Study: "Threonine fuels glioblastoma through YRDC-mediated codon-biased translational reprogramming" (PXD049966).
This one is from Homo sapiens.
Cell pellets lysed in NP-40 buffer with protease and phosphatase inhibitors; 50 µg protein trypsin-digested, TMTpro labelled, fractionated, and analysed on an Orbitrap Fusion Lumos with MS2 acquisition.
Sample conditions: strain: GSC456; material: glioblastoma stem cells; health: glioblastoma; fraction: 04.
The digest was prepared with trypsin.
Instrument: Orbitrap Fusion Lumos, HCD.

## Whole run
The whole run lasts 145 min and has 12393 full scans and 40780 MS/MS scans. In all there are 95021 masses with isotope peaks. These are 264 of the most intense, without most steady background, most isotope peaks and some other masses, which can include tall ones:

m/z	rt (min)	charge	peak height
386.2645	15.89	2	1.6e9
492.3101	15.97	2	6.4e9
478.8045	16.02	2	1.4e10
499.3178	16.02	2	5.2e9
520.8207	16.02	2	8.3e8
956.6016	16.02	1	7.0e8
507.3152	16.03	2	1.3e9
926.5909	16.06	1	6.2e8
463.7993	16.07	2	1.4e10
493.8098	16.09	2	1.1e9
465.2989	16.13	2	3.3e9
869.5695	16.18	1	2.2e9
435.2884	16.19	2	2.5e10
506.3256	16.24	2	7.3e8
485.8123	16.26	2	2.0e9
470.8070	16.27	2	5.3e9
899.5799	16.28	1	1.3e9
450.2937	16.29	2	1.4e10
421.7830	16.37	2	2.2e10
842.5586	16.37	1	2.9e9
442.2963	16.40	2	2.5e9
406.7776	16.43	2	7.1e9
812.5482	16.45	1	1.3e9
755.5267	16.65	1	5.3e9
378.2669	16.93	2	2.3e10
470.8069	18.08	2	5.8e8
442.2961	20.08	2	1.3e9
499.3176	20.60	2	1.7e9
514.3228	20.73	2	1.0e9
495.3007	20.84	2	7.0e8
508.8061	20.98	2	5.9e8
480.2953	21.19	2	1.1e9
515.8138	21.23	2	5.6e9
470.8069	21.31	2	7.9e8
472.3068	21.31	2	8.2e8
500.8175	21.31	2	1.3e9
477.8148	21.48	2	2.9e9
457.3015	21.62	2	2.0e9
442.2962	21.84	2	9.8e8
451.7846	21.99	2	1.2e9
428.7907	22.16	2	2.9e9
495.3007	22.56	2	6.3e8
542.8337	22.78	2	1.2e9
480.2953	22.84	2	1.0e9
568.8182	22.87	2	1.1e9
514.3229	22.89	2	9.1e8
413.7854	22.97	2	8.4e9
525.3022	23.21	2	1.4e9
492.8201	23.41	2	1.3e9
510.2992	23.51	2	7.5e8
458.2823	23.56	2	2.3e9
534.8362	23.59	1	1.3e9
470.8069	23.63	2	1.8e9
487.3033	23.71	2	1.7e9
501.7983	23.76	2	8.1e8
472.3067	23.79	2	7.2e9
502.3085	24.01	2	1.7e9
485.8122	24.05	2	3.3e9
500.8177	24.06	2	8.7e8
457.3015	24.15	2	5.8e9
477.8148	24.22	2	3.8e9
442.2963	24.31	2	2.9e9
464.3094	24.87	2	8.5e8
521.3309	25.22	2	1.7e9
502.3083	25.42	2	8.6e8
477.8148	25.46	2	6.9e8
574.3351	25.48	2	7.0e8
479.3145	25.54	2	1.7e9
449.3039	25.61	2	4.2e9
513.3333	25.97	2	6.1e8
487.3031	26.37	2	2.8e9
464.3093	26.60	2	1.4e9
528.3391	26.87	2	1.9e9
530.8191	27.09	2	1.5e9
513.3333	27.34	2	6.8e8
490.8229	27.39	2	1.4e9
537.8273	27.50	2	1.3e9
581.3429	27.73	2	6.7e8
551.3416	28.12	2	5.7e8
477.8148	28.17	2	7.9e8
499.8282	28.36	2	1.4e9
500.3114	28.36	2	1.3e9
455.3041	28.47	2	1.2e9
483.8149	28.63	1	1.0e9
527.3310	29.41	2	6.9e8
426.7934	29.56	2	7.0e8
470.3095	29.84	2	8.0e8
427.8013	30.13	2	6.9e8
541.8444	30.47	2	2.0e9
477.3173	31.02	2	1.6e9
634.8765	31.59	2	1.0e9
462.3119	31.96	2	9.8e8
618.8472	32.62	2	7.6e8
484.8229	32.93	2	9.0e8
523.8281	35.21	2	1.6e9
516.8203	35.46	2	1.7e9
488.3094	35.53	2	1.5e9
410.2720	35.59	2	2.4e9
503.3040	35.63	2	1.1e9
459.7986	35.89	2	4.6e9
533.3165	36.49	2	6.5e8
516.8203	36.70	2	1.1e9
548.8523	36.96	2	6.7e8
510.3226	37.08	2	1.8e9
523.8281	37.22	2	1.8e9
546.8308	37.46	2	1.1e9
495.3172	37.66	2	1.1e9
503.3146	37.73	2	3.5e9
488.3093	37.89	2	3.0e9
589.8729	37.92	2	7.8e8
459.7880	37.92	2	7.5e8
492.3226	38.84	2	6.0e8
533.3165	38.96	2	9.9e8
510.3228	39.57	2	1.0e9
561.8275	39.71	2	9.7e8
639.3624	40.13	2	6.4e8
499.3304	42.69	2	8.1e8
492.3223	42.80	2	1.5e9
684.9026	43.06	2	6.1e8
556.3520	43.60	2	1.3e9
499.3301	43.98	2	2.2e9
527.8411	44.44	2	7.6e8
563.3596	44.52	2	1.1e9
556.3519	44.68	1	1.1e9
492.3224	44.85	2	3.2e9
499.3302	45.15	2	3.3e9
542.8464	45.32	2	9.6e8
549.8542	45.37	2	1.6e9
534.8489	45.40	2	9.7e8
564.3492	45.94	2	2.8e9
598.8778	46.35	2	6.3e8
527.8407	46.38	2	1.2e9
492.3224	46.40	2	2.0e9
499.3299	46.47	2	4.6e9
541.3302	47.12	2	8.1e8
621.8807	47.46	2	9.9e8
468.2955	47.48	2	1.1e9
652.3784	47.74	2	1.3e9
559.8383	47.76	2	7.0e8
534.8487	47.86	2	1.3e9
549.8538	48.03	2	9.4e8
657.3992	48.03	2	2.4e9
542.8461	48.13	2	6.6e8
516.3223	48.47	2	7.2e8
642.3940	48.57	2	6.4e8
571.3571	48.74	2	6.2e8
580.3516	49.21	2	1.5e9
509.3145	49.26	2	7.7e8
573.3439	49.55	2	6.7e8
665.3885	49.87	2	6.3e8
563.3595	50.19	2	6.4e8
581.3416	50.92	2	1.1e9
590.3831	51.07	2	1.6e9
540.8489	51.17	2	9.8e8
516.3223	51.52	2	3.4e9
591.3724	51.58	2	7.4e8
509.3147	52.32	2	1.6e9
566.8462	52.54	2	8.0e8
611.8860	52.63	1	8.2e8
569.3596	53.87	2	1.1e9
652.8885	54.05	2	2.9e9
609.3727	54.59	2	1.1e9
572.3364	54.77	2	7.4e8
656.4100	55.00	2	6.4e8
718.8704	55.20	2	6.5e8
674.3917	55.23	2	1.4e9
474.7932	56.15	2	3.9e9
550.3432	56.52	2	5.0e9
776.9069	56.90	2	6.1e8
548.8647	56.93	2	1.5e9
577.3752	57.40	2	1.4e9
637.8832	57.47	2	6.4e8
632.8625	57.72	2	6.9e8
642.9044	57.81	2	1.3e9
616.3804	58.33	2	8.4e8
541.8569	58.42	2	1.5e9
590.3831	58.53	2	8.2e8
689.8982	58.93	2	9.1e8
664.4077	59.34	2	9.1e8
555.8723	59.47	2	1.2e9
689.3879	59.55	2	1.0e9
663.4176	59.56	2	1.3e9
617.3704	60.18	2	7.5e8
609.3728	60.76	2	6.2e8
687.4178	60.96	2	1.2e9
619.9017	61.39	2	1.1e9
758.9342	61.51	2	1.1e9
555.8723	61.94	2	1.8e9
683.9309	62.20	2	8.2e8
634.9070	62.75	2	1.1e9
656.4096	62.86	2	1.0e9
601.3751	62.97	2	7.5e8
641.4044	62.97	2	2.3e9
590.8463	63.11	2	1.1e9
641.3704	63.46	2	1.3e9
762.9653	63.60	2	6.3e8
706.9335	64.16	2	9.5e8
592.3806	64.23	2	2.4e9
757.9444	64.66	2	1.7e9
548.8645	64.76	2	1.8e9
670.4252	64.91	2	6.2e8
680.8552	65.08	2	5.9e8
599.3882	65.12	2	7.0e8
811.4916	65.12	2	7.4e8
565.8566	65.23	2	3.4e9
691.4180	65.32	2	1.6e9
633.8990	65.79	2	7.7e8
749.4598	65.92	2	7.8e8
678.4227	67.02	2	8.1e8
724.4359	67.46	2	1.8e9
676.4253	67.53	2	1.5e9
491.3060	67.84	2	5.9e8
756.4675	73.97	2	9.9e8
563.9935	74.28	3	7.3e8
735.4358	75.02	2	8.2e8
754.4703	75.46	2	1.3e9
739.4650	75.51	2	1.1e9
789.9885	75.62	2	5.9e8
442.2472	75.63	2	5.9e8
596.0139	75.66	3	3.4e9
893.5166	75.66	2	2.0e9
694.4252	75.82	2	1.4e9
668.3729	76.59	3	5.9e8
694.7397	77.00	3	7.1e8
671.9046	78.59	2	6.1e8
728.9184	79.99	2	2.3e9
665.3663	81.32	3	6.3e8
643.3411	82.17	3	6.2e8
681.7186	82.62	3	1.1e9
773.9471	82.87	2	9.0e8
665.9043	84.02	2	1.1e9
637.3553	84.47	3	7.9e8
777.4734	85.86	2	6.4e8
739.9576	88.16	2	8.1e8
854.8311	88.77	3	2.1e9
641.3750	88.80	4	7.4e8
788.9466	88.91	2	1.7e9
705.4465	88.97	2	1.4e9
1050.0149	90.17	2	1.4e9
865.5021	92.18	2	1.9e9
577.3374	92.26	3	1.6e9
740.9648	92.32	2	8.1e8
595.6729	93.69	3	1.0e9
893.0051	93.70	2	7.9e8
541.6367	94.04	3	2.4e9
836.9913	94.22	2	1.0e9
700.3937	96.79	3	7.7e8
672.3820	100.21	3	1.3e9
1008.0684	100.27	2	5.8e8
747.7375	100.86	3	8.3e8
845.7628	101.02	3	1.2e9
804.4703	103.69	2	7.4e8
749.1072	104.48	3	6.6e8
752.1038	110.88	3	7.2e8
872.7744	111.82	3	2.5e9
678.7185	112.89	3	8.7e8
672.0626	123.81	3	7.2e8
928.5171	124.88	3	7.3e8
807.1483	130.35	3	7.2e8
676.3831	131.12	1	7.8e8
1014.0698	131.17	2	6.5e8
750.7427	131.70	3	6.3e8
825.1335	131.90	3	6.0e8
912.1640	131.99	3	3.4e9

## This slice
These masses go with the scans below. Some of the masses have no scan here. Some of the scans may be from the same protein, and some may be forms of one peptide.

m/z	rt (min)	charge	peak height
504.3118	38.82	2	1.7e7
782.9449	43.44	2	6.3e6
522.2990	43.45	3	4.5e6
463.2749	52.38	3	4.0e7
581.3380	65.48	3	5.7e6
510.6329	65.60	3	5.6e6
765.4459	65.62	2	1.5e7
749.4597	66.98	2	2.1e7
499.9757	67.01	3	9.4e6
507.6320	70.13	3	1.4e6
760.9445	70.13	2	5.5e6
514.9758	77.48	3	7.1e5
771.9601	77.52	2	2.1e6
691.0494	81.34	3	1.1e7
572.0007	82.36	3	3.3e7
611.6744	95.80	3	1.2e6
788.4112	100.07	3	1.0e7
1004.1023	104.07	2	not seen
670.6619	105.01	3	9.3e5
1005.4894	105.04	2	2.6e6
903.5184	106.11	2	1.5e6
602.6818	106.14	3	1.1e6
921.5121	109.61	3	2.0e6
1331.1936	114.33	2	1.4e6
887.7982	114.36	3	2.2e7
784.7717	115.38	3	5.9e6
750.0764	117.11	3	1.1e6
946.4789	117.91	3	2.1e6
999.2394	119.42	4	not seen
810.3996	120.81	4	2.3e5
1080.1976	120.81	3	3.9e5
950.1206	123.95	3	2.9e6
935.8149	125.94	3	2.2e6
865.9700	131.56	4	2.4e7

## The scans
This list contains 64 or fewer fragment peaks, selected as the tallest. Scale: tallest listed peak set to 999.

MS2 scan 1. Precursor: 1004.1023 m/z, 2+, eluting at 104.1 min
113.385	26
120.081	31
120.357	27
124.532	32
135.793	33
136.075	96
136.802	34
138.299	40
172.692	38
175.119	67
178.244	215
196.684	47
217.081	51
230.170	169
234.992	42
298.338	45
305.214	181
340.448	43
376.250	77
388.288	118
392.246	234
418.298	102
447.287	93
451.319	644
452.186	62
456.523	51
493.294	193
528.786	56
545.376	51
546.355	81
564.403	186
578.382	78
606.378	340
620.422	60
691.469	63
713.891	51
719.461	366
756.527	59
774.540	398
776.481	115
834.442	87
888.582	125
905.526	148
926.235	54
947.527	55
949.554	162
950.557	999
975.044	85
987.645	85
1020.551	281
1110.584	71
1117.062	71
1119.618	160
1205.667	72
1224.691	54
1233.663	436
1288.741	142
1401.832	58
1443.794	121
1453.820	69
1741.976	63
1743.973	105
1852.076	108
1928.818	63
Proposed sequence: (tmtpro)-STLIGEDVNPLIK(tmtpro)
Match probability: 0.99
Annotation: 451.32 y(1); 564.40 y(2); 774.54 y(4); 888.58 y(5); 987.65 y(6); 1288.74 y(9); 1401.83 y(10); 392.25 b(1); 493.29 b(2); 606.38 b(3); 719.46 b(4); 776.48 b(5); 905.53 b(6); 1020.55 b(7); 1119.62 b(8); 1233.66 b(9); 1443.79 b(11); 756.53 y(4)-H2O; 578.38 a(3); 691.47 a(4); 1205.67 a(9); 305.21 whole tag

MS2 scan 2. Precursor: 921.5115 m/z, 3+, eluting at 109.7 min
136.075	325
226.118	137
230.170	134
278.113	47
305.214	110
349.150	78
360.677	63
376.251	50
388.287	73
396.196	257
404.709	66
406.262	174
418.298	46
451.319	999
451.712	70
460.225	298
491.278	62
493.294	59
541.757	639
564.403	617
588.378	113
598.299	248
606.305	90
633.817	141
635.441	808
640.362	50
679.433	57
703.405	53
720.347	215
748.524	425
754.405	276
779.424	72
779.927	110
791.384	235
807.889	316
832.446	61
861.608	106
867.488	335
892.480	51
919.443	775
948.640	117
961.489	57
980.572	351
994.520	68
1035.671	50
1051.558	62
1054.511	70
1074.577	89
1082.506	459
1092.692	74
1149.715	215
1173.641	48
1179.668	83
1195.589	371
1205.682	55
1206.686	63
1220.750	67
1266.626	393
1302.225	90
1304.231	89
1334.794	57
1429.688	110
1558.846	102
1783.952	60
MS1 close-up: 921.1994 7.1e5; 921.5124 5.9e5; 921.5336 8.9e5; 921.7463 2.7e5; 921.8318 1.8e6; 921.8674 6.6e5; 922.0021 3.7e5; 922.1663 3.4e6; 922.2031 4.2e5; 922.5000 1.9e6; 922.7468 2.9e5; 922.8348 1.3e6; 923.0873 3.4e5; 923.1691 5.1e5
Proposed sequence: (tmtpro)-TSFNLLPQPSSIVLEEDHK(tmtpro)
Match probability: 0.99
Annotation: 451.32 y(1); 588.38 y(2); 703.41 y(3); 832.45 y(4); 961.49 y(5); 1074.58 y(6); 1173.64 y(7); 779.42 y(11)(2+); 406.26 b(1); 493.29 b(2); 640.36 b(3); 754.41 b(4); 867.49 b(5); 980.57 b(6); 1205.68 b(8); 349.15 internal SFN; 305.21 whole tag; 779.93 y(11)(2+) iso1; 1206.69 b(8) iso1

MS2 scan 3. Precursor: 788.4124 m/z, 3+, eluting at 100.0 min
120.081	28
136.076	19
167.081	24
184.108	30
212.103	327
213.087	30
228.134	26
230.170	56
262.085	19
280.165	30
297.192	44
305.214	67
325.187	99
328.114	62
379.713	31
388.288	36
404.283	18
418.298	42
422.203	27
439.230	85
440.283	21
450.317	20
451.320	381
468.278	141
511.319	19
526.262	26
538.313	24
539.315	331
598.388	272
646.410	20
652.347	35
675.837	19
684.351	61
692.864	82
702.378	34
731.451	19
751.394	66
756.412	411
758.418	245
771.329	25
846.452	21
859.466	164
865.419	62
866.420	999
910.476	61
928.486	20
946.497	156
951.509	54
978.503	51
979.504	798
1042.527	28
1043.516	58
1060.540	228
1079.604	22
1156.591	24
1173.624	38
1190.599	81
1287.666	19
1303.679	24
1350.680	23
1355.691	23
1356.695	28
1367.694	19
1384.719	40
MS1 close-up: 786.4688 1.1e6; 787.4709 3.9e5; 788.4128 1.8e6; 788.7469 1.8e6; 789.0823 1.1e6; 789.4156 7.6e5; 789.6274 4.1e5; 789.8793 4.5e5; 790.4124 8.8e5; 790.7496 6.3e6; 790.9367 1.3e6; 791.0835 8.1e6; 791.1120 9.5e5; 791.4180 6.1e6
Proposed sequence: (tmtpro)-YAPDDIPNINSTC(cam)FK(tmtpro)
Match probability: 0.99
Annotation: 451.32 y(1); 598.39 y(2); 758.42 y(3); 379.71 y(3)(2+); 859.47 y(4); 946.50 y(5); 1060.54 y(6); 1173.62 y(7); 1287.67 y(8); 1384.72 y(9); 692.86 y(9)(2+); 468.28 b(1); 539.32 b(2); 751.39 b(4); 866.42 b(5); 979.50 b(6); 1190.60 b(8); 1303.68 b(9); 928.49 y(5)-H2O; 1042.53 y(6)-H2O; 1043.52 y(6)-NH3; 1156.59 y(7)-NH3; 1367.69 y(9)-NH3; 684.35 y(9)-NH3(2+); 440.28 a(1); 511.32 a(2); 951.51 a(6); 184.11 internal PN-CO; 212.10 internal PN; 213.09 internal PD; 228.13 internal NI; 262.09 internal TC(cam); 325.19 internal IPN; 328.11 internal PDD; 439.23 internal PNIN; 526.26 internal PNINS; 120.08 F immonium; 136.08 Y immonium; 305.21 whole tag

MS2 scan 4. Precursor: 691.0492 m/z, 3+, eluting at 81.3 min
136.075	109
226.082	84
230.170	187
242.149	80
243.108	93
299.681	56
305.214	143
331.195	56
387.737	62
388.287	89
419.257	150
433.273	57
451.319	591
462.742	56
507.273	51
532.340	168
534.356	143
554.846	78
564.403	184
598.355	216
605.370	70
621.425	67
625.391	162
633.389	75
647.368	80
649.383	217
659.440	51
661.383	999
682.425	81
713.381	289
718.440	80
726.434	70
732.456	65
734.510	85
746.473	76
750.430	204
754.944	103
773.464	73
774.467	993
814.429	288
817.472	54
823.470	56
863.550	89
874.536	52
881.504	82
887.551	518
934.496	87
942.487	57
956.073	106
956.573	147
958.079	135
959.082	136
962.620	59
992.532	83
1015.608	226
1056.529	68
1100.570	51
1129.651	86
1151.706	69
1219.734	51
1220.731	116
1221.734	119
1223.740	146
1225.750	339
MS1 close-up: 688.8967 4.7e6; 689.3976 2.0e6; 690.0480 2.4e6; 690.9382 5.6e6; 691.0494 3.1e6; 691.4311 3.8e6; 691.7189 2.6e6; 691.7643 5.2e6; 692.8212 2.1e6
Proposed sequence: (tmtpro)-NLEILQNQTDM(ox)K(tmtpro)
Match probability: 0.99
Annotation: 451.32 y(1); 598.36 y(2); 299.68 y(2)(2+); 713.38 y(3); 814.43 y(4); 942.49 y(5); 1056.53 y(6); 419.26 b(1); 532.34 b(2); 661.38 b(3); 774.47 b(4); 887.55 b(5); 1015.61 b(6); 1129.65 b(7); 534.36 y(2)-CH4SO; 649.38 y(3)-CH4SO; 750.43 y(4)-CH4SO; 462.74 y(5)-H2O(2+); 992.53 y(6)-CH4SO; 633.39 a(3); 746.47 a(4); 242.15 internal LQ; 243.11 internal QN; 305.21 whole tag

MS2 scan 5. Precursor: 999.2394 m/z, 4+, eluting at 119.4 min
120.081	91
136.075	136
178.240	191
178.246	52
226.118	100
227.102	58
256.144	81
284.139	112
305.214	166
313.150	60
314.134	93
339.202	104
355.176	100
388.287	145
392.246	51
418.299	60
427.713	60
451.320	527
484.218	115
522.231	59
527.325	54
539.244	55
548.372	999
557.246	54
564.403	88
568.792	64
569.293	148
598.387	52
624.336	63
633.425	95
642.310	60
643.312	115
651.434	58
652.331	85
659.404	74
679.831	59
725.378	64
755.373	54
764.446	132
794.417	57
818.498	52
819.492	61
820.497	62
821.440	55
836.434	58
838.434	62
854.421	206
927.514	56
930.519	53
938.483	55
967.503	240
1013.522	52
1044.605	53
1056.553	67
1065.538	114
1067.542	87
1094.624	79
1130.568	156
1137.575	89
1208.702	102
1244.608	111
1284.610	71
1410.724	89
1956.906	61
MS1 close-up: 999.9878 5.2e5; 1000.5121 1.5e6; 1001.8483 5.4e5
Proposed sequence: (tmtpro)-SEGFELYNNSTQNGSPESPQLPWAEYSEPK(tmtpro)
Match probability: 0.90
Annotation: 451.32 y(1); 548.37 y(2); 764.45 y(4); 927.51 y(5); 1056.55 y(6); 1410.72 y(9); 392.25 b(1); 725.38 b(4); 854.42 b(5); 967.50 b(6); 1130.57 b(7); 1244.61 b(8); 659.40 y(3)-H2O; 226.12 internal PQ; 227.10 internal PE; 256.14 internal PW-CO; 284.14 internal PW; 313.15 internal SPQ; 314.13 internal SPE; 339.20 internal PQL; 355.18 internal PWA; 484.22 internal PWAE; 539.24 internal PESPQ; 652.33 internal PESPQL; 120.08 F immonium; 136.08 Y immonium; 305.21 whole tag

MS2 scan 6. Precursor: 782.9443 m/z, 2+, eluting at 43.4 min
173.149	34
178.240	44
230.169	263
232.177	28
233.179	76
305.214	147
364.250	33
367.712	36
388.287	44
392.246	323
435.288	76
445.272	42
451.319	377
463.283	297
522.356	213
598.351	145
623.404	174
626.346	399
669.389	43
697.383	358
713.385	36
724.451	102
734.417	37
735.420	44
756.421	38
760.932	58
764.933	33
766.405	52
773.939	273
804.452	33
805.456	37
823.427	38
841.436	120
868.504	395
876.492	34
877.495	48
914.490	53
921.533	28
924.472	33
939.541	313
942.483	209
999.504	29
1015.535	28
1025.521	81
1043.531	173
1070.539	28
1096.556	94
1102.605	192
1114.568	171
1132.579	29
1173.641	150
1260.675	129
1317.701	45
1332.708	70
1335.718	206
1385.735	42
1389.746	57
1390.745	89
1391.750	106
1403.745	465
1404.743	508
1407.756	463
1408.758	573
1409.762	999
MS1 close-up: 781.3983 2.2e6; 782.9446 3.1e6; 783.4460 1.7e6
Proposed sequence: (tmtpro)-SAYASGTTAK(tmtpro)
Match probability: 0.99
Annotation: 451.32 y(1); 522.36 y(2); 623.40 y(3); 724.45 y(4); 868.50 y(6); 939.54 y(7); 1102.61 y(8); 1173.64 y(9); 392.25 b(1); 463.28 b(2); 626.35 b(3); 697.38 b(4); 841.44 b(6); 942.48 b(7); 1043.53 b(8); 1114.57 b(9); 921.53 y(7)-H2O; 445.27 b(2)-H2O; 766.41 b(5)-H2O; 823.43 b(6)-H2O; 924.47 b(7)-H2O; 1025.52 b(8)-H2O; 1096.56 b(9)-H2O; 364.25 a(1); 435.29 a(2); 598.35 a(3); 669.39 a(4); 914.49 a(7); 1015.54 a(8); 773.94 parent-H2O(2+); 305.21 whole tag

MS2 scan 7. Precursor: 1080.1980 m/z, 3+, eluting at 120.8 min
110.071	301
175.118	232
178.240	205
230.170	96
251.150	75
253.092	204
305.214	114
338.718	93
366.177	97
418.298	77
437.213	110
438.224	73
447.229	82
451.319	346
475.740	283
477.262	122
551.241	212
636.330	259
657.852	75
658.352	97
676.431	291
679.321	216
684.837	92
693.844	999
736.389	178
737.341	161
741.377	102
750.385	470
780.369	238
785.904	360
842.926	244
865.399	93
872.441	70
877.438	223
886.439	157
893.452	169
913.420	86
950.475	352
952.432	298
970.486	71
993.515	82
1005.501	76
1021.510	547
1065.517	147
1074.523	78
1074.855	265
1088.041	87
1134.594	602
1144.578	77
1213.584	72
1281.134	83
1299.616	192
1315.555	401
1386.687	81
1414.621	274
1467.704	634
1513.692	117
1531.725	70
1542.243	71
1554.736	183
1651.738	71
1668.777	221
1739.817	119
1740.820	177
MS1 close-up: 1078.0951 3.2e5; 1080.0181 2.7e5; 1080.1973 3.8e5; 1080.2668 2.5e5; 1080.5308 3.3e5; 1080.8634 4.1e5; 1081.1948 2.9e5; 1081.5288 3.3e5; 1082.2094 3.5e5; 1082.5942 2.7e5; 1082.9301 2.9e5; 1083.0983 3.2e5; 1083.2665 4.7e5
Proposed sequence: (tmtpro)-GDSDTLGALHDLANSPASFLSQSVSSSDR
Match probability: 0.99
Annotation: 175.12 y(1); 551.24 y(5); 737.34 y(7); 865.40 y(8); 952.43 y(9); 1065.52 y(10); 1299.62 y(12); 1467.70 y(14); 1554.74 y(15); 1668.78 y(16); 1739.82 y(17); 477.26 b(2); 679.32 b(4); 780.37 b(5); 893.45 b(6); 950.48 b(7); 1021.51 b(8); 1134.59 b(9); 636.33 b(10)(2+); 1386.69 b(11); 693.84 b(11)(2+); 750.39 b(12)(2+); 785.90 b(13)(2+); 842.93 b(14)(2+); 886.44 b(15)(2+); 970.49 b(17)(2+); 684.84 b(11)-H2O(2+); 741.38 b(12)-H2O(2+); 877.44 b(15)-H2O(2+); 993.52 a(8); 1074.52 parent-NH3(3+); 251.15 internal LH; 253.09 internal HD; 366.18 internal LHD; 437.21 internal ALHD; 110.07 H immonium; 305.21 whole tag; 1074.86 parent-NH3(3+) iso1; 1740.82 y(17) iso1

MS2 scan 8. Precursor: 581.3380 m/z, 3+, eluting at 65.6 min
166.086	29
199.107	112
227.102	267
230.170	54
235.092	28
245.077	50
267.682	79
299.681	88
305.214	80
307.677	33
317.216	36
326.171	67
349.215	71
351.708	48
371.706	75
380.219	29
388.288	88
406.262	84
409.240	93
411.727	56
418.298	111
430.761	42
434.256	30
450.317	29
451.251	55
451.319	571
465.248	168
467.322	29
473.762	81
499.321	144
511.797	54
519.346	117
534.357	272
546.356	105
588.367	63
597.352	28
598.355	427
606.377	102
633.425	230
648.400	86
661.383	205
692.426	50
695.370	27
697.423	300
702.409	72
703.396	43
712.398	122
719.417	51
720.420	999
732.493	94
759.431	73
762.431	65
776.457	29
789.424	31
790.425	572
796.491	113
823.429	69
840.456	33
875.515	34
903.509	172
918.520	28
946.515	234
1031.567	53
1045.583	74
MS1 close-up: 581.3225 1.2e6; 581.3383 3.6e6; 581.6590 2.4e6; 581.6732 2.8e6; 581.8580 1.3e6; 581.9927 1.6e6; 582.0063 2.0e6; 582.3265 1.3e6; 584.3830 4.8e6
Proposed sequence: (tmtpro)-TISNPEVVM(ox)K(tmtpro)
Match probability: 0.99
Annotation: 451.32 y(1); 598.36 y(2); 299.68 y(2)(2+); 697.42 y(3); 349.22 y(3)(2+); 796.49 y(4); 511.80 y(6)(2+); 406.26 b(1); 519.35 b(2); 606.38 b(3); 720.42 b(4); 946.52 b(6); 1045.58 b(7); 534.36 y(2)-CH4SO; 267.68 y(2)-CH4SO(2+); 633.43 y(3)-CH4SO; 317.22 y(3)-CH4SO(2+); 732.49 y(4)-CH4SO; 588.37 b(3)-H2O; 702.41 b(4)-H2O; 703.40 b(4)-NH3; 692.43 a(4); 918.52 a(6); 199.11 internal PE-CO; 227.10 internal PE; 326.17 internal PEV; 305.21 whole tag

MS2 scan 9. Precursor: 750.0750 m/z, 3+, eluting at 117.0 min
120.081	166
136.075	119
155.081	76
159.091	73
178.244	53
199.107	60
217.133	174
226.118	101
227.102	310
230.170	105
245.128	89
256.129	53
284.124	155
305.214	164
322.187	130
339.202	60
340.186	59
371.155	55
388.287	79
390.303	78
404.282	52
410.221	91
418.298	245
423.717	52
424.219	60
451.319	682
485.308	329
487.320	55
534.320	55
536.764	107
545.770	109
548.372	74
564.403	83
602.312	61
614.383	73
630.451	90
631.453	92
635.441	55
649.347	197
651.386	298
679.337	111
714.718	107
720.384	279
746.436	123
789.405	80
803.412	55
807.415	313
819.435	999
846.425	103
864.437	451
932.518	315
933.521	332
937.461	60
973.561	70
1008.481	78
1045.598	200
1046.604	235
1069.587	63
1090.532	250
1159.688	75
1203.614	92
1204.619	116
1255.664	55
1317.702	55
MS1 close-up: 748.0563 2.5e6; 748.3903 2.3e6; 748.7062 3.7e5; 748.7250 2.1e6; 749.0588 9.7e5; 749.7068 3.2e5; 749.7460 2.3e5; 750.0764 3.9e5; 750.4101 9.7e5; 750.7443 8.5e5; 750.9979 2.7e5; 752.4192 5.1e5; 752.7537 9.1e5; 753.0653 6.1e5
Proposed sequence: (tmtpro)-TQDASGPELILPASIEFR
Match probability: 0.99
Annotation: 322.19 y(2); 226.12 y(3)(2+); 819.44 y(7); 410.22 y(7)(2+); 932.52 y(8); 1045.60 y(9); 534.32 b(2); 649.35 b(3); 720.38 b(4); 807.42 b(5); 864.44 b(6); 1090.53 b(8); 1203.61 b(9); 789.41 b(5)-H2O; 846.43 b(6)-H2O; 256.13 internal PAS; 284.12 internal GPE; 340.19 internal PEL; 371.16 internal SGPE; 120.08 F immonium; 305.21 whole tag; 933.52 y(8) iso1; 1046.60 y(9) iso1; 1204.62 b(9) iso1

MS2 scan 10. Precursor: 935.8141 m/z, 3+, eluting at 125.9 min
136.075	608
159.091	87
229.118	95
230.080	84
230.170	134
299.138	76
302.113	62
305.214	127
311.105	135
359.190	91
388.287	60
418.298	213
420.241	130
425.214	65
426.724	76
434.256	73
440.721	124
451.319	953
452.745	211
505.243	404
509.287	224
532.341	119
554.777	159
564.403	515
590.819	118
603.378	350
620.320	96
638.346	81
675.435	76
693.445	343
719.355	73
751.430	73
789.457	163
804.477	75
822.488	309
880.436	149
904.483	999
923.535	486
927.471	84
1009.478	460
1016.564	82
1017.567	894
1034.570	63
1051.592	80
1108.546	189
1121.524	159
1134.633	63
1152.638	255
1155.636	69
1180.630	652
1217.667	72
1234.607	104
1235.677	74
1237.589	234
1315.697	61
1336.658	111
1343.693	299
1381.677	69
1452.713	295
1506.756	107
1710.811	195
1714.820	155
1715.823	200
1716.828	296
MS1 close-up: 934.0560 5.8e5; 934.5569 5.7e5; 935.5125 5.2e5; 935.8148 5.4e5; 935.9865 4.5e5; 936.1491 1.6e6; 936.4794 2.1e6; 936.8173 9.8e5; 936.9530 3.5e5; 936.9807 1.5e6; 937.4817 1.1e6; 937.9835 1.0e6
Proposed sequence: (tmtpro)-INAWDLYYYM(ox)TQTEELK(tmtpro)
Match probability: 0.99
Annotation: 451.32 y(1); 564.40 y(2); 693.45 y(3); 822.49 y(4); 923.54 y(5); 1051.59 y(6); 1152.64 y(7); 418.30 b(1); 532.34 b(2); 603.38 b(3); 789.46 b(4); 904.48 b(5); 1017.57 b(6); 1180.63 b(7); 1343.69 b(8); 1506.76 b(9); 675.44 y(3)-H2O; 804.48 y(4)-H2O; 1034.57 y(6)-NH3; 1134.63 y(7)-H2O; 1235.68 y(8)-CH4SO; 1315.70 a(8); 229.12 internal DL; 302.11 internal WD; 311.11 internal YM(ox); 136.08 Y immonium; 159.09 W immonium; 305.21 whole tag

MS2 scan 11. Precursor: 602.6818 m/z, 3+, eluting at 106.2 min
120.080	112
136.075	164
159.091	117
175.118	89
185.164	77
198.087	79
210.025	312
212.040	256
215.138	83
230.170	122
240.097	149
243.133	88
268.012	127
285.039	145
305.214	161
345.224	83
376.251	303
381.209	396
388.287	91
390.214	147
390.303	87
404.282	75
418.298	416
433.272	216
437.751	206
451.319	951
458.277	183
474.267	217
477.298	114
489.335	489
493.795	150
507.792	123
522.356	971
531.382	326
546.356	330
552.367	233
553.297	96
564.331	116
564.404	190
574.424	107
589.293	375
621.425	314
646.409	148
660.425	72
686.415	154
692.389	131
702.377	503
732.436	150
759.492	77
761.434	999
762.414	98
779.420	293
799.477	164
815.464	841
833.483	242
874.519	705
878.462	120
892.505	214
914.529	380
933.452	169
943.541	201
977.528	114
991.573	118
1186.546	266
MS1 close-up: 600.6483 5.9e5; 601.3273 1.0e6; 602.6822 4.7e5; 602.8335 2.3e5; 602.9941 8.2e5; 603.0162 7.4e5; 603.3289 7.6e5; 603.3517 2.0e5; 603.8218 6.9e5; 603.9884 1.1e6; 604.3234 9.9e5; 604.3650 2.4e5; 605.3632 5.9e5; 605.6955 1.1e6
Proposed sequence: (tmtpro)-ATSQSLVILDELGR
Match probability: 0.99
Annotation: 175.12 y(1); 345.22 y(3); 474.27 y(4); 589.29 y(5); 702.38 y(6); 815.46 y(7); 914.53 y(8); 376.25 b(1); 477.30 b(2); 564.33 b(3); 692.39 b(4); 779.42 b(5); 892.51 b(6); 991.57 b(7); 305.21 whole tag

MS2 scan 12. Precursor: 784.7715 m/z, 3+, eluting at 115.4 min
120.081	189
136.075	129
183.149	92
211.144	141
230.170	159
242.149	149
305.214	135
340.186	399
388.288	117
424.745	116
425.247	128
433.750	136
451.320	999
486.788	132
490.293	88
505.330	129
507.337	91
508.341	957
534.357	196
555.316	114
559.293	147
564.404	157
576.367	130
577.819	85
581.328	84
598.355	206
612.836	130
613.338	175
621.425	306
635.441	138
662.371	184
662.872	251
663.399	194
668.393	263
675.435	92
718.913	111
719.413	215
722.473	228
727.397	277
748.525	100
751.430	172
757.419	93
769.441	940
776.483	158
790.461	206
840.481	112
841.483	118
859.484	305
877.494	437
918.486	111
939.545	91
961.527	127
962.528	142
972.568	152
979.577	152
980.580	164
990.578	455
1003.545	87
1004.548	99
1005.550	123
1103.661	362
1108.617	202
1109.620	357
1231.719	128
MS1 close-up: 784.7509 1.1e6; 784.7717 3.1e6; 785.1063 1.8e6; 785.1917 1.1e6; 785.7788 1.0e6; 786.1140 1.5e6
Proposed sequence: (tmtpro)-SIYTPLELQYIEM(ox)K(tmtpro)
Match probability: 0.99
Annotation: 451.32 y(1); 598.36 y(2); 727.40 y(3); 840.48 y(4); 1003.55 y(5); 505.33 b(2); 668.39 b(3); 769.44 b(4); 979.58 b(6); 1108.62 b(7); 534.36 y(2)-CH4SO; 581.33 y(2)-NH3; 663.40 y(3)-CH4SO; 776.48 y(4)-CH4SO; 939.55 y(5)-CH4SO; 751.43 b(4)-H2O; 340.19 internal PLE; 136.08 Y immonium; 305.21 whole tag; 841.48 y(4) iso1; 980.58 b(6) iso1; 1004.55 y(5) iso1; 1005.55 y(5) iso2

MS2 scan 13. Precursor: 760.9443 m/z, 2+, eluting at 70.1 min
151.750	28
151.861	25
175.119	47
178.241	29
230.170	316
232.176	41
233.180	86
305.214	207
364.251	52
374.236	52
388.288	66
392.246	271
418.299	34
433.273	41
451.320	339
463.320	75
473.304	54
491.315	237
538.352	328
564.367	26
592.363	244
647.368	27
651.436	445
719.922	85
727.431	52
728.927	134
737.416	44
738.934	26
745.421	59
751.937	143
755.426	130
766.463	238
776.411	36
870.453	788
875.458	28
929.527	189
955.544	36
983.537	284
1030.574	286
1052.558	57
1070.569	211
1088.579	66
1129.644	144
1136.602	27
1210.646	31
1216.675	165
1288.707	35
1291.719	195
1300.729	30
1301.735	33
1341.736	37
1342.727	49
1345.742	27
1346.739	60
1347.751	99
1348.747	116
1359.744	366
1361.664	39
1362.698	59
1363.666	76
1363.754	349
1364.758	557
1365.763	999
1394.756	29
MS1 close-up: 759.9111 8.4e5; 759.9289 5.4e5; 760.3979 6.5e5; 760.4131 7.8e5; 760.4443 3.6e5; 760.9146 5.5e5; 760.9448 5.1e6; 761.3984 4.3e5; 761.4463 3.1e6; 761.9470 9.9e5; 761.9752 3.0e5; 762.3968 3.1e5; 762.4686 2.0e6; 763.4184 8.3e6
Proposed sequence: (tmtpro)-SVTYDLSK(tmtpro)
Match probability: 0.99
Annotation: 451.32 y(1); 538.35 y(2); 651.44 y(3); 766.46 y(4); 929.53 y(5); 1030.57 y(6); 1129.64 y(7); 392.25 b(1); 491.32 b(2); 592.36 b(3); 755.43 b(4); 870.45 b(5); 983.54 b(6); 1070.57 b(7); 473.30 b(2)-H2O; 737.42 b(4)-H2O; 1052.56 b(7)-H2O; 364.25 a(1); 463.32 a(2); 564.37 a(3); 727.43 a(4); 955.54 a(6); 751.94 parent-H2O(2+); 305.21 whole tag

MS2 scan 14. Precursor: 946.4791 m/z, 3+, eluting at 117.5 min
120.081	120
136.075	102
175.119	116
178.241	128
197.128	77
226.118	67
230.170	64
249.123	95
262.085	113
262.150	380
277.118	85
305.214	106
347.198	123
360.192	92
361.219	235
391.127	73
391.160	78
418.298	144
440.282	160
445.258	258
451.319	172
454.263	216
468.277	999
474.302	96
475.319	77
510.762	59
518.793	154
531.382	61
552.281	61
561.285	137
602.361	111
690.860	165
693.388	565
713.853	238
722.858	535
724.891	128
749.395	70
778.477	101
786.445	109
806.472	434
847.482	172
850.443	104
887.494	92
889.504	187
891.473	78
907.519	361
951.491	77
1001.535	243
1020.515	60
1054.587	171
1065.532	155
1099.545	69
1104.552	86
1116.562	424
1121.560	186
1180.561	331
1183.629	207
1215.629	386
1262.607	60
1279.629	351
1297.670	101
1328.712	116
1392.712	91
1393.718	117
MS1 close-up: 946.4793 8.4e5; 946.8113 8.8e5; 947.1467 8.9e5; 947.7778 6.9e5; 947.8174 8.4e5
Proposed sequence: none found

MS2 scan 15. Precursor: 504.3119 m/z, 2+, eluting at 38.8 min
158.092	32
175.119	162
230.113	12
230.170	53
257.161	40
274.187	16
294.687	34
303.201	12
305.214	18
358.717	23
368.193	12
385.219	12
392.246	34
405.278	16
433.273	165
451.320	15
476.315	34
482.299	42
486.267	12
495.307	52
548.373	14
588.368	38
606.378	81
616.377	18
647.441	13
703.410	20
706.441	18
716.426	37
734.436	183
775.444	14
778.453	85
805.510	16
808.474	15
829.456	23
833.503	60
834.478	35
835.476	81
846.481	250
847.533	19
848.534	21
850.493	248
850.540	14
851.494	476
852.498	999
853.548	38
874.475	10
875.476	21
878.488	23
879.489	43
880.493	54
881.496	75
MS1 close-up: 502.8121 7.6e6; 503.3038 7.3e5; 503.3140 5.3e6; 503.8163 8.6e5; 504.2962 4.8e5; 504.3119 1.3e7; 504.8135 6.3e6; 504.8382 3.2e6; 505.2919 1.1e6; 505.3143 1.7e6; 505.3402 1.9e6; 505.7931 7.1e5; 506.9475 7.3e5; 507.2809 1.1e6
Proposed sequence: (tmtpro)-SGTALVR
Match probability: 0.25
Alternative assignments: (tmtpro)-SAASLVR - 0.05
Annotation (best match): 175.12 y(1); 274.19 y(2); 616.38 y(6); 392.25 b(1); 734.44 b(5); 833.50 b(6); 158.09 y(1)-NH3; 257.16 y(2)-NH3; 716.43 b(5)-H2O; 706.44 a(5); 805.51 a(6); 495.31 parent-H2O(2+); 305.21 whole tag

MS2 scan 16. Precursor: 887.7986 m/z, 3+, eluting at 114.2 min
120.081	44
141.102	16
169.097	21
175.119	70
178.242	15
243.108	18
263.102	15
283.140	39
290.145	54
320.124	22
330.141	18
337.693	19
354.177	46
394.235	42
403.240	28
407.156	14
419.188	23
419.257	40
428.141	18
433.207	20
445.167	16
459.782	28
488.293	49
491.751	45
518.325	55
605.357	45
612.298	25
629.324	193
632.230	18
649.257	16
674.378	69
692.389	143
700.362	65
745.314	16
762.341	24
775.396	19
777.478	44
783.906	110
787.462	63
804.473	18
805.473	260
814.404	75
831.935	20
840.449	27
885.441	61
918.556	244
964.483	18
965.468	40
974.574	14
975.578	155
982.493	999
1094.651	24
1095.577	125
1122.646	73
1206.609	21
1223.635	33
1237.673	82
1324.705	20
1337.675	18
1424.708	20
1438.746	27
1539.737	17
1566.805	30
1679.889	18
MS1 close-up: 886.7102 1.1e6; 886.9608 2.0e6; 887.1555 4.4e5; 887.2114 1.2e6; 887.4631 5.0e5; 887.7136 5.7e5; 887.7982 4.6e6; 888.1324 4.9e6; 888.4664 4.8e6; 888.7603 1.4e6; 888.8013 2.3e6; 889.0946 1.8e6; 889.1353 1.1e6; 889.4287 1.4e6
Proposed sequence: (tmtpro)-NVSSILGFDSNQLPANAPIEDR
Match probability: 0.99
Annotation: 175.12 y(1); 290.15 y(2); 419.19 y(3); 629.32 y(5); 700.36 y(6); 814.40 y(7); 885.44 y(8); 982.49 y(9); 491.75 y(9)(2+); 1095.58 y(10); 1223.64 y(11); 1337.68 y(12); 1424.71 y(13); 1539.74 y(14); 419.26 b(1); 518.33 b(2); 605.36 b(3); 692.39 b(4); 805.47 b(5); 918.56 b(6); 975.58 b(7); 1122.65 b(8); 1237.67 b(9); 1324.71 b(10); 1438.75 b(11); 1566.81 b(12); 1679.89 b(13); 612.30 y(5)-NH3; 964.48 y(9)-H2O; 965.47 y(9)-NH3; 1206.61 y(11)-NH3; 674.38 b(4)-H2O; 787.46 b(5)-H2O; 777.48 a(5); 1094.65 a(8); 141.10 internal PA-CO; 169.10 internal PA; 243.11 internal NQ; 263.10 internal FD; 283.14 internal PAN; 320.12 internal GFD; 330.14 internal SNQ; 354.18 internal PANA; 407.16 internal GFDS; 433.21 internal LGFD; 445.17 internal DSNQ; 120.08 F immonium

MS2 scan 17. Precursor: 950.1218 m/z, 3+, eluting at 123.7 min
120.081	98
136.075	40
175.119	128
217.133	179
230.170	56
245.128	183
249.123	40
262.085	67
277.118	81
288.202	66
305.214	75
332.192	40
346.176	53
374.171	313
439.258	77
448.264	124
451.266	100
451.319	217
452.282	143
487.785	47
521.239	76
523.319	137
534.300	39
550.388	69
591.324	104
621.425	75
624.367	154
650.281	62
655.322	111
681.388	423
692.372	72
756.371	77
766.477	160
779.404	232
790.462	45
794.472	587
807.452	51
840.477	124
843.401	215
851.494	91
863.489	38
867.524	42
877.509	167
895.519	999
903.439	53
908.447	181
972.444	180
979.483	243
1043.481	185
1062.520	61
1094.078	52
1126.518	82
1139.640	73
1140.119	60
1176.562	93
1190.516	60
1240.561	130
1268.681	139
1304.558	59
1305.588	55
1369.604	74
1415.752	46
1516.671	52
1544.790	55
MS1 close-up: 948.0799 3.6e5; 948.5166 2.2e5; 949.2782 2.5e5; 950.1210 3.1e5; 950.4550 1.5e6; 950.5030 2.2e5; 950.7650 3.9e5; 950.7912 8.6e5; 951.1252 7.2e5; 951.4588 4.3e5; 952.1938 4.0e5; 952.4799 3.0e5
Proposed sequence: (tmtpro)-FATGITPFEFENM(ox)AESTGM(ox)YLR
Match probability: 0.99
Annotation: 175.12 y(1); 288.20 y(2); 451.27 y(3); 655.32 y(5); 756.37 y(6); 843.40 y(7); 972.44 y(8); 1043.48 y(9); 1190.52 y(10); 1304.56 y(11); 452.28 b(1); 523.32 b(2); 624.37 b(3); 681.39 b(4); 794.47 b(5); 895.52 b(6); 1139.64 b(8); 1268.68 b(9); 1415.75 b(10); 1544.79 b(11); 534.30 y(4)-CH4SO; 591.32 y(5)-CH4SO; 692.37 y(6)-CH4SO; 779.40 y(7)-CH4SO; 908.45 y(8)-CH4SO; 979.48 y(9)-CH4SO; 1126.52 y(10)-CH4SO; 1240.56 y(11)-CH4SO; 1369.60 y(12)-CH4SO; 1516.67 y(13)-CH4SO; 877.51 b(6)-H2O; 766.48 a(5); 867.52 a(6); 217.13 internal PF-CO; 245.13 internal PF; 249.12 internal FE-CO; 262.09 internal NM(ox); 277.12 internal FE; 346.18 internal TPF; 374.17 internal PFE; 521.24 internal PFEF; 650.28 internal PFEFE; 120.08 F immonium; 136.08 Y immonium; 305.21 whole tag

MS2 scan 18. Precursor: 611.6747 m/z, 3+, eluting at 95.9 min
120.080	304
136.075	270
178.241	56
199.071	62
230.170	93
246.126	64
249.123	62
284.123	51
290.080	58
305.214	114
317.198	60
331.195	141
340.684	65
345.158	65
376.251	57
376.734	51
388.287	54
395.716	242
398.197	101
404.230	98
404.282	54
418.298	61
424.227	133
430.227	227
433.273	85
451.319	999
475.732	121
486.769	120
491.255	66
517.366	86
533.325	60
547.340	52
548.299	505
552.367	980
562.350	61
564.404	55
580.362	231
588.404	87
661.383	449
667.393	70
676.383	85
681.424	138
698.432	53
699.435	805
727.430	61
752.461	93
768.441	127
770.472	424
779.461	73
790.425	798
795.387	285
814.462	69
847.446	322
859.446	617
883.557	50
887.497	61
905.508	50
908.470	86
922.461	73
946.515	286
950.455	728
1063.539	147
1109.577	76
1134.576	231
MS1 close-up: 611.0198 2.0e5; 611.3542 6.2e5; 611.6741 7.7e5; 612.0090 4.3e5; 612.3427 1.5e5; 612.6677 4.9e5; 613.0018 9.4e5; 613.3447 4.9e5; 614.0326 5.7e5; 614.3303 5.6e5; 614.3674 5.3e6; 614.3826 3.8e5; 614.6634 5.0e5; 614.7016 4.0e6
Proposed sequence: (tmtpro)-QDLEC(cam)LAFTK(tmtpro)
Match probability: 0.99
Annotation: 451.32 y(1); 552.37 y(2); 699.44 y(3); 770.47 y(4); 883.56 y(5); 433.27 b(1); 548.30 b(2); 661.38 b(3); 790.43 b(4); 950.46 b(5); 1063.54 b(6); 1134.58 b(7); 681.42 y(3)-H2O; 752.46 y(4)-H2O; 376.73 y(4)-H2O(2+); 922.46 a(5); 249.12 internal FT; 290.08 internal EC(cam); 345.16 internal C(cam)LA; 120.08 F immonium; 305.21 whole tag

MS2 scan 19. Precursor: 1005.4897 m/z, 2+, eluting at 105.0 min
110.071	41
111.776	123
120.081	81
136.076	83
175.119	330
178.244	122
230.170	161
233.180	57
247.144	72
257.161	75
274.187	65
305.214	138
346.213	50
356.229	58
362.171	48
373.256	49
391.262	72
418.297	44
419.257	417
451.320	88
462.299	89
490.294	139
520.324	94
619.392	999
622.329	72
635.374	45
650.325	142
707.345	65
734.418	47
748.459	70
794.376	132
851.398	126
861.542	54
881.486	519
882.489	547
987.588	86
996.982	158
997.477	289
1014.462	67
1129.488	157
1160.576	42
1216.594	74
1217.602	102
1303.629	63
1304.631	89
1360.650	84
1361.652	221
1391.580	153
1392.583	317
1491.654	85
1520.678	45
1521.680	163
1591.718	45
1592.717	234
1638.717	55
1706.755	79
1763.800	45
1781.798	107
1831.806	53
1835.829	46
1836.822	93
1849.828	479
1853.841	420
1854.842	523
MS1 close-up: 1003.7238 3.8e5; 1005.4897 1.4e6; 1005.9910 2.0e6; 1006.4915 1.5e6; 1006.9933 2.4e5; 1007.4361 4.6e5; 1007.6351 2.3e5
Proposed sequence: (tmtpro)-NAC(cam)GSGYDFDVFVVR
Match probability: 0.99
Annotation: 175.12 y(1); 274.19 y(2); 373.26 y(3); 520.32 y(4); 619.39 y(5); 734.42 y(6); 881.49 y(7); 1216.59 y(10); 1303.63 y(11); 1360.65 y(12); 1520.68 y(13); 1591.72 y(14); 419.26 b(1); 490.29 b(2); 650.33 b(3); 707.35 b(4); 794.38 b(5); 851.40 b(6); 1014.46 b(7); 1129.49 b(8); 1391.58 b(10); 257.16 y(2)-NH3; 356.23 y(3)-NH3; 391.26 a(1); 462.30 a(2); 622.33 a(3); 996.98 parent-NH3(2+); 247.14 internal VF; 346.21 internal VFV; 362.17 internal FDV; 120.08 F immonium; 136.08 Y immonium; 305.21 whole tag; 882.49 y(7) iso1; 997.48 parent-NH3(2+) iso1; 1217.60 y(10) iso1; 1304.63 y(11) iso1

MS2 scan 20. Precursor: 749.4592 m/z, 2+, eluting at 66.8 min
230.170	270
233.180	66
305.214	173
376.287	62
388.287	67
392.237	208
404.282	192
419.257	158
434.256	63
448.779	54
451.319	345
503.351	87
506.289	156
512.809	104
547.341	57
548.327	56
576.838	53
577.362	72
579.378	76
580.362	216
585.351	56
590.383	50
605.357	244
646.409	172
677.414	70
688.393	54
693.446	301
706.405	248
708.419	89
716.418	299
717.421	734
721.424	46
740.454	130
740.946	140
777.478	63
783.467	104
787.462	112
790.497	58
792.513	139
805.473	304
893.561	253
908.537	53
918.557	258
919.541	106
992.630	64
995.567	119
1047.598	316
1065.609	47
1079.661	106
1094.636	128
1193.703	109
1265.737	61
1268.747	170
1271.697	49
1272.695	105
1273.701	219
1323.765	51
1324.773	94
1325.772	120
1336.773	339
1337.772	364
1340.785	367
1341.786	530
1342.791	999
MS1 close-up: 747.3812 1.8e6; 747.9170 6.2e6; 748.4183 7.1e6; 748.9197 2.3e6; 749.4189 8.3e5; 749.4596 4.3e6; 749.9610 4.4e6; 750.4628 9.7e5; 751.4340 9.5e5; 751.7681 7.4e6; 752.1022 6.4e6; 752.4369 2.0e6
Proposed sequence: (tmtpro)-NSVTVLEK(tmtpro)
Match probability: 0.99
Annotation: 451.32 y(1); 580.36 y(2); 693.45 y(3); 792.51 y(4); 893.56 y(5); 992.63 y(6); 1079.66 y(7); 419.26 b(1); 506.29 b(2); 605.36 b(3); 706.41 b(4); 805.47 b(5); 918.56 b(6); 1047.60 b(7); 688.39 b(4)-H2O; 787.46 b(5)-H2O; 577.36 a(3); 777.48 a(5); 740.45 parent-H2O(2+); 740.95 parent-NH3(2+); 305.21 whole tag

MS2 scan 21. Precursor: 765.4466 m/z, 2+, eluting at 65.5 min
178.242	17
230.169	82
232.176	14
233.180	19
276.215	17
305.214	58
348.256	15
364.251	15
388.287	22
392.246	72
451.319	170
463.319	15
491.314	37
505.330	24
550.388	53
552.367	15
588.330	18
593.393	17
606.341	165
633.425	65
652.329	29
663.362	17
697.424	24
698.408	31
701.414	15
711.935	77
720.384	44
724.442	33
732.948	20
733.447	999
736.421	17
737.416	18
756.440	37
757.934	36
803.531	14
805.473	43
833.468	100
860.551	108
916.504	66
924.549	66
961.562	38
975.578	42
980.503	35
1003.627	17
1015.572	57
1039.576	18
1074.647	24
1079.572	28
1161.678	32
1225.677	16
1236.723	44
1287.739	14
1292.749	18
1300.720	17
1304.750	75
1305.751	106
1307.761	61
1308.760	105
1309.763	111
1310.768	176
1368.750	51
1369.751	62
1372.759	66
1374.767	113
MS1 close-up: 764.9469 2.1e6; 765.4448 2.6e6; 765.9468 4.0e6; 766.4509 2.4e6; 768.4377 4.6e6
Proposed sequence: (tmtpro)-SVDGGLM(ox)VK(tmtpro)
Match probability: 0.99
Annotation: 451.32 y(1); 550.39 y(2); 697.42 y(3); 924.55 y(6); 1039.58 y(7); 392.25 b(1); 491.31 b(2); 606.34 b(3); 663.36 b(4); 720.38 b(5); 833.47 b(6); 980.50 b(7); 1079.57 b(8); 633.43 y(3)-CH4SO; 803.53 y(5)-CH4SO; 860.55 y(6)-CH4SO; 975.58 y(7)-CH4SO; 1074.65 y(8)-CH4SO; 588.33 b(3)-H2O; 916.50 b(7)-CH4SO; 1015.57 b(8)-CH4SO; 364.25 a(1); 463.32 a(2); 805.47 a(6); 733.45 parent-CH4SO(2+); 756.44 parent-H2O(2+); 305.21 whole tag

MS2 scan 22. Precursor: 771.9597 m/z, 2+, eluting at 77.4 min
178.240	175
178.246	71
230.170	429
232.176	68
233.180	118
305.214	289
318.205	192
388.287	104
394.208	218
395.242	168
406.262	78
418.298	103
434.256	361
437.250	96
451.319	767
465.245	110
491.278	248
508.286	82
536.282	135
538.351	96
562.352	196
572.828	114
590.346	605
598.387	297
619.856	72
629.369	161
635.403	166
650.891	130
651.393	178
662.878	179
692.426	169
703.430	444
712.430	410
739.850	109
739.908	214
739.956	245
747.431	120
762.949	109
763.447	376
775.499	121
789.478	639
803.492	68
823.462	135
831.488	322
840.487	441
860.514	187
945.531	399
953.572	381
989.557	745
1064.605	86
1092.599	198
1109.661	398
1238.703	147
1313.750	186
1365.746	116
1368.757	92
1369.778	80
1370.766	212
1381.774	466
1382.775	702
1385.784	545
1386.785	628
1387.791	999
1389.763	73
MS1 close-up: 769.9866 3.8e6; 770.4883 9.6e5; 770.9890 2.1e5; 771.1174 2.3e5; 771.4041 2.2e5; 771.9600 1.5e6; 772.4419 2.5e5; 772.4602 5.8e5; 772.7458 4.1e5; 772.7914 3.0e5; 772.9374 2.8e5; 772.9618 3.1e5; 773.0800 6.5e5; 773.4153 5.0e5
Proposed sequence: (tmtpro)-EGVIQNFK(tmtpro)
Match probability: 0.99
Annotation: 451.32 y(1); 598.39 y(2); 712.43 y(3); 840.49 y(4); 953.57 y(5); 1109.66 y(7); 434.26 b(1); 491.28 b(2); 590.35 b(3); 703.43 b(4); 831.49 b(5); 945.53 b(6); 1092.60 b(7); 823.46 y(4)-NH3; 406.26 a(1); 562.35 a(3); 803.49 a(5); 1064.61 a(7); 762.95 parent-H2O(2+); 763.45 parent-NH3(2+); 305.21 whole tag

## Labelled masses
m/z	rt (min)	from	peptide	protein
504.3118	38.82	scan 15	(tmtpro)-SGTALVR (only a guess)	-
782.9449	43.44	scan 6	(tmtpro)-SAYASGTTAK(tmtpro)	AFDN
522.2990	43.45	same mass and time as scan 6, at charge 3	(tmtpro)-SAYASGTTAK(tmtpro)	AFDN
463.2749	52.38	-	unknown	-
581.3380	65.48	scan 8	(tmtpro)-TISNPEVVM(ox)K(tmtpro)	AFDN
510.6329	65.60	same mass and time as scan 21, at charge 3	(tmtpro)-SVDGGLM(ox)VK(tmtpro)	AFDN
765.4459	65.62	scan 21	(tmtpro)-SVDGGLM(ox)VK(tmtpro)	AFDN
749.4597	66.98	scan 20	(tmtpro)-NSVTVLEK(tmtpro)	HAUS6
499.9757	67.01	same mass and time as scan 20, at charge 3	(tmtpro)-NSVTVLEK(tmtpro)	HAUS6
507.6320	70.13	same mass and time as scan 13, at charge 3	(tmtpro)-SVTYDLSK(tmtpro)	ZCCHC8
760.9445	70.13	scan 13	(tmtpro)-SVTYDLSK(tmtpro)	ZCCHC8
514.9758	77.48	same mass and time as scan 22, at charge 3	(tmtpro)-EGVIQNFK(tmtpro)	AFDN
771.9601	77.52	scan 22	(tmtpro)-EGVIQNFK(tmtpro)	AFDN
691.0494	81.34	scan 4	(tmtpro)-NLEILQNQTDM(ox)K(tmtpro)	MSH3
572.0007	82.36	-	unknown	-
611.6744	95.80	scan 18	(tmtpro)-QDLEC(cam)LAFTK(tmtpro)	HAUS6
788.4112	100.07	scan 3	(tmtpro)-YAPDDIPNINSTC(cam)FK(tmtpro)	AFDN
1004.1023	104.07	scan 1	(tmtpro)-STLIGEDVNPLIK(tmtpro)	MSH3
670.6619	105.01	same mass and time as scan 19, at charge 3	(tmtpro)-NAC(cam)GSGYDFDVFVVR	NDUFV1
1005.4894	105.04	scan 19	(tmtpro)-NAC(cam)GSGYDFDVFVVR	NDUFV1
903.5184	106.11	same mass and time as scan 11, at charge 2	(tmtpro)-ATSQSLVILDELGR	MSH3
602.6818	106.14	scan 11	(tmtpro)-ATSQSLVILDELGR	MSH3
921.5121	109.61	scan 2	(tmtpro)-TSFNLLPQPSSIVLEEDHK(tmtpro)	ZCCHC8
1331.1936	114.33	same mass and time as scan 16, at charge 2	(tmtpro)-NVSSILGFDSNQLPANAPIEDR	PDP1
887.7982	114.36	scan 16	(tmtpro)-NVSSILGFDSNQLPANAPIEDR	PDP1
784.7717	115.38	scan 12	(tmtpro)-SIYTPLELQYIEM(ox)K(tmtpro)	MSH3
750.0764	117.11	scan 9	(tmtpro)-TQDASGPELILPASIEFR	AFDN
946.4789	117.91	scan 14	unknown	-
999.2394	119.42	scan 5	(tmtpro)-SEGFELYNNSTQNGSPESPQLPWAEYSEPK(tmtpro)	AFDN
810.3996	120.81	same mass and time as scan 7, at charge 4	(tmtpro)-GDSDTLGALHDLANSPASFLSQSVSSSDR	HAUS6
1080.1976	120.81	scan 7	(tmtpro)-GDSDTLGALHDLANSPASFLSQSVSSSDR	HAUS6
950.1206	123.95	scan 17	(tmtpro)-FATGITPFEFENM(ox)AESTGM(ox)YLR	ZCCHC8
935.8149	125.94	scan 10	(tmtpro)-INAWDLYYYM(ox)TQTEELK(tmtpro)	NLN
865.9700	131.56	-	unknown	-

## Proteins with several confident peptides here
- Scans 1, 4, 11 and 12: 4 peptides of DNA mismatch repair protein Msh3 (MSH3, P20585). These scans cover residues 227-240, 337-349, 544-555 and 966-979 of its 1137 residues.
- Scans 2, 13 and 17: 3 peptides of Zinc finger CCHC domain-containing protein 8 (ZCCHC8, Q6NZY4). These scans cover residues 134-152, 356-363 and 666-687 of its 707 residues.
- Scans 3, 5, 6, 8, 9, 21 and 22: 7 peptides of Afadin (AFDN, P55196). These scans cover residues 151-158, 214-223, 512-520, 591-608, 858-872, 1126-1155 and 1187-1196 of its 1824 residues.
- Scans 7, 18 and 20: 3 peptides of HAUS augmin-like complex subunit 6 (HAUS6, Q7Z4H7). These scans cover residues 445-481 and 695-704 of its 955 residues.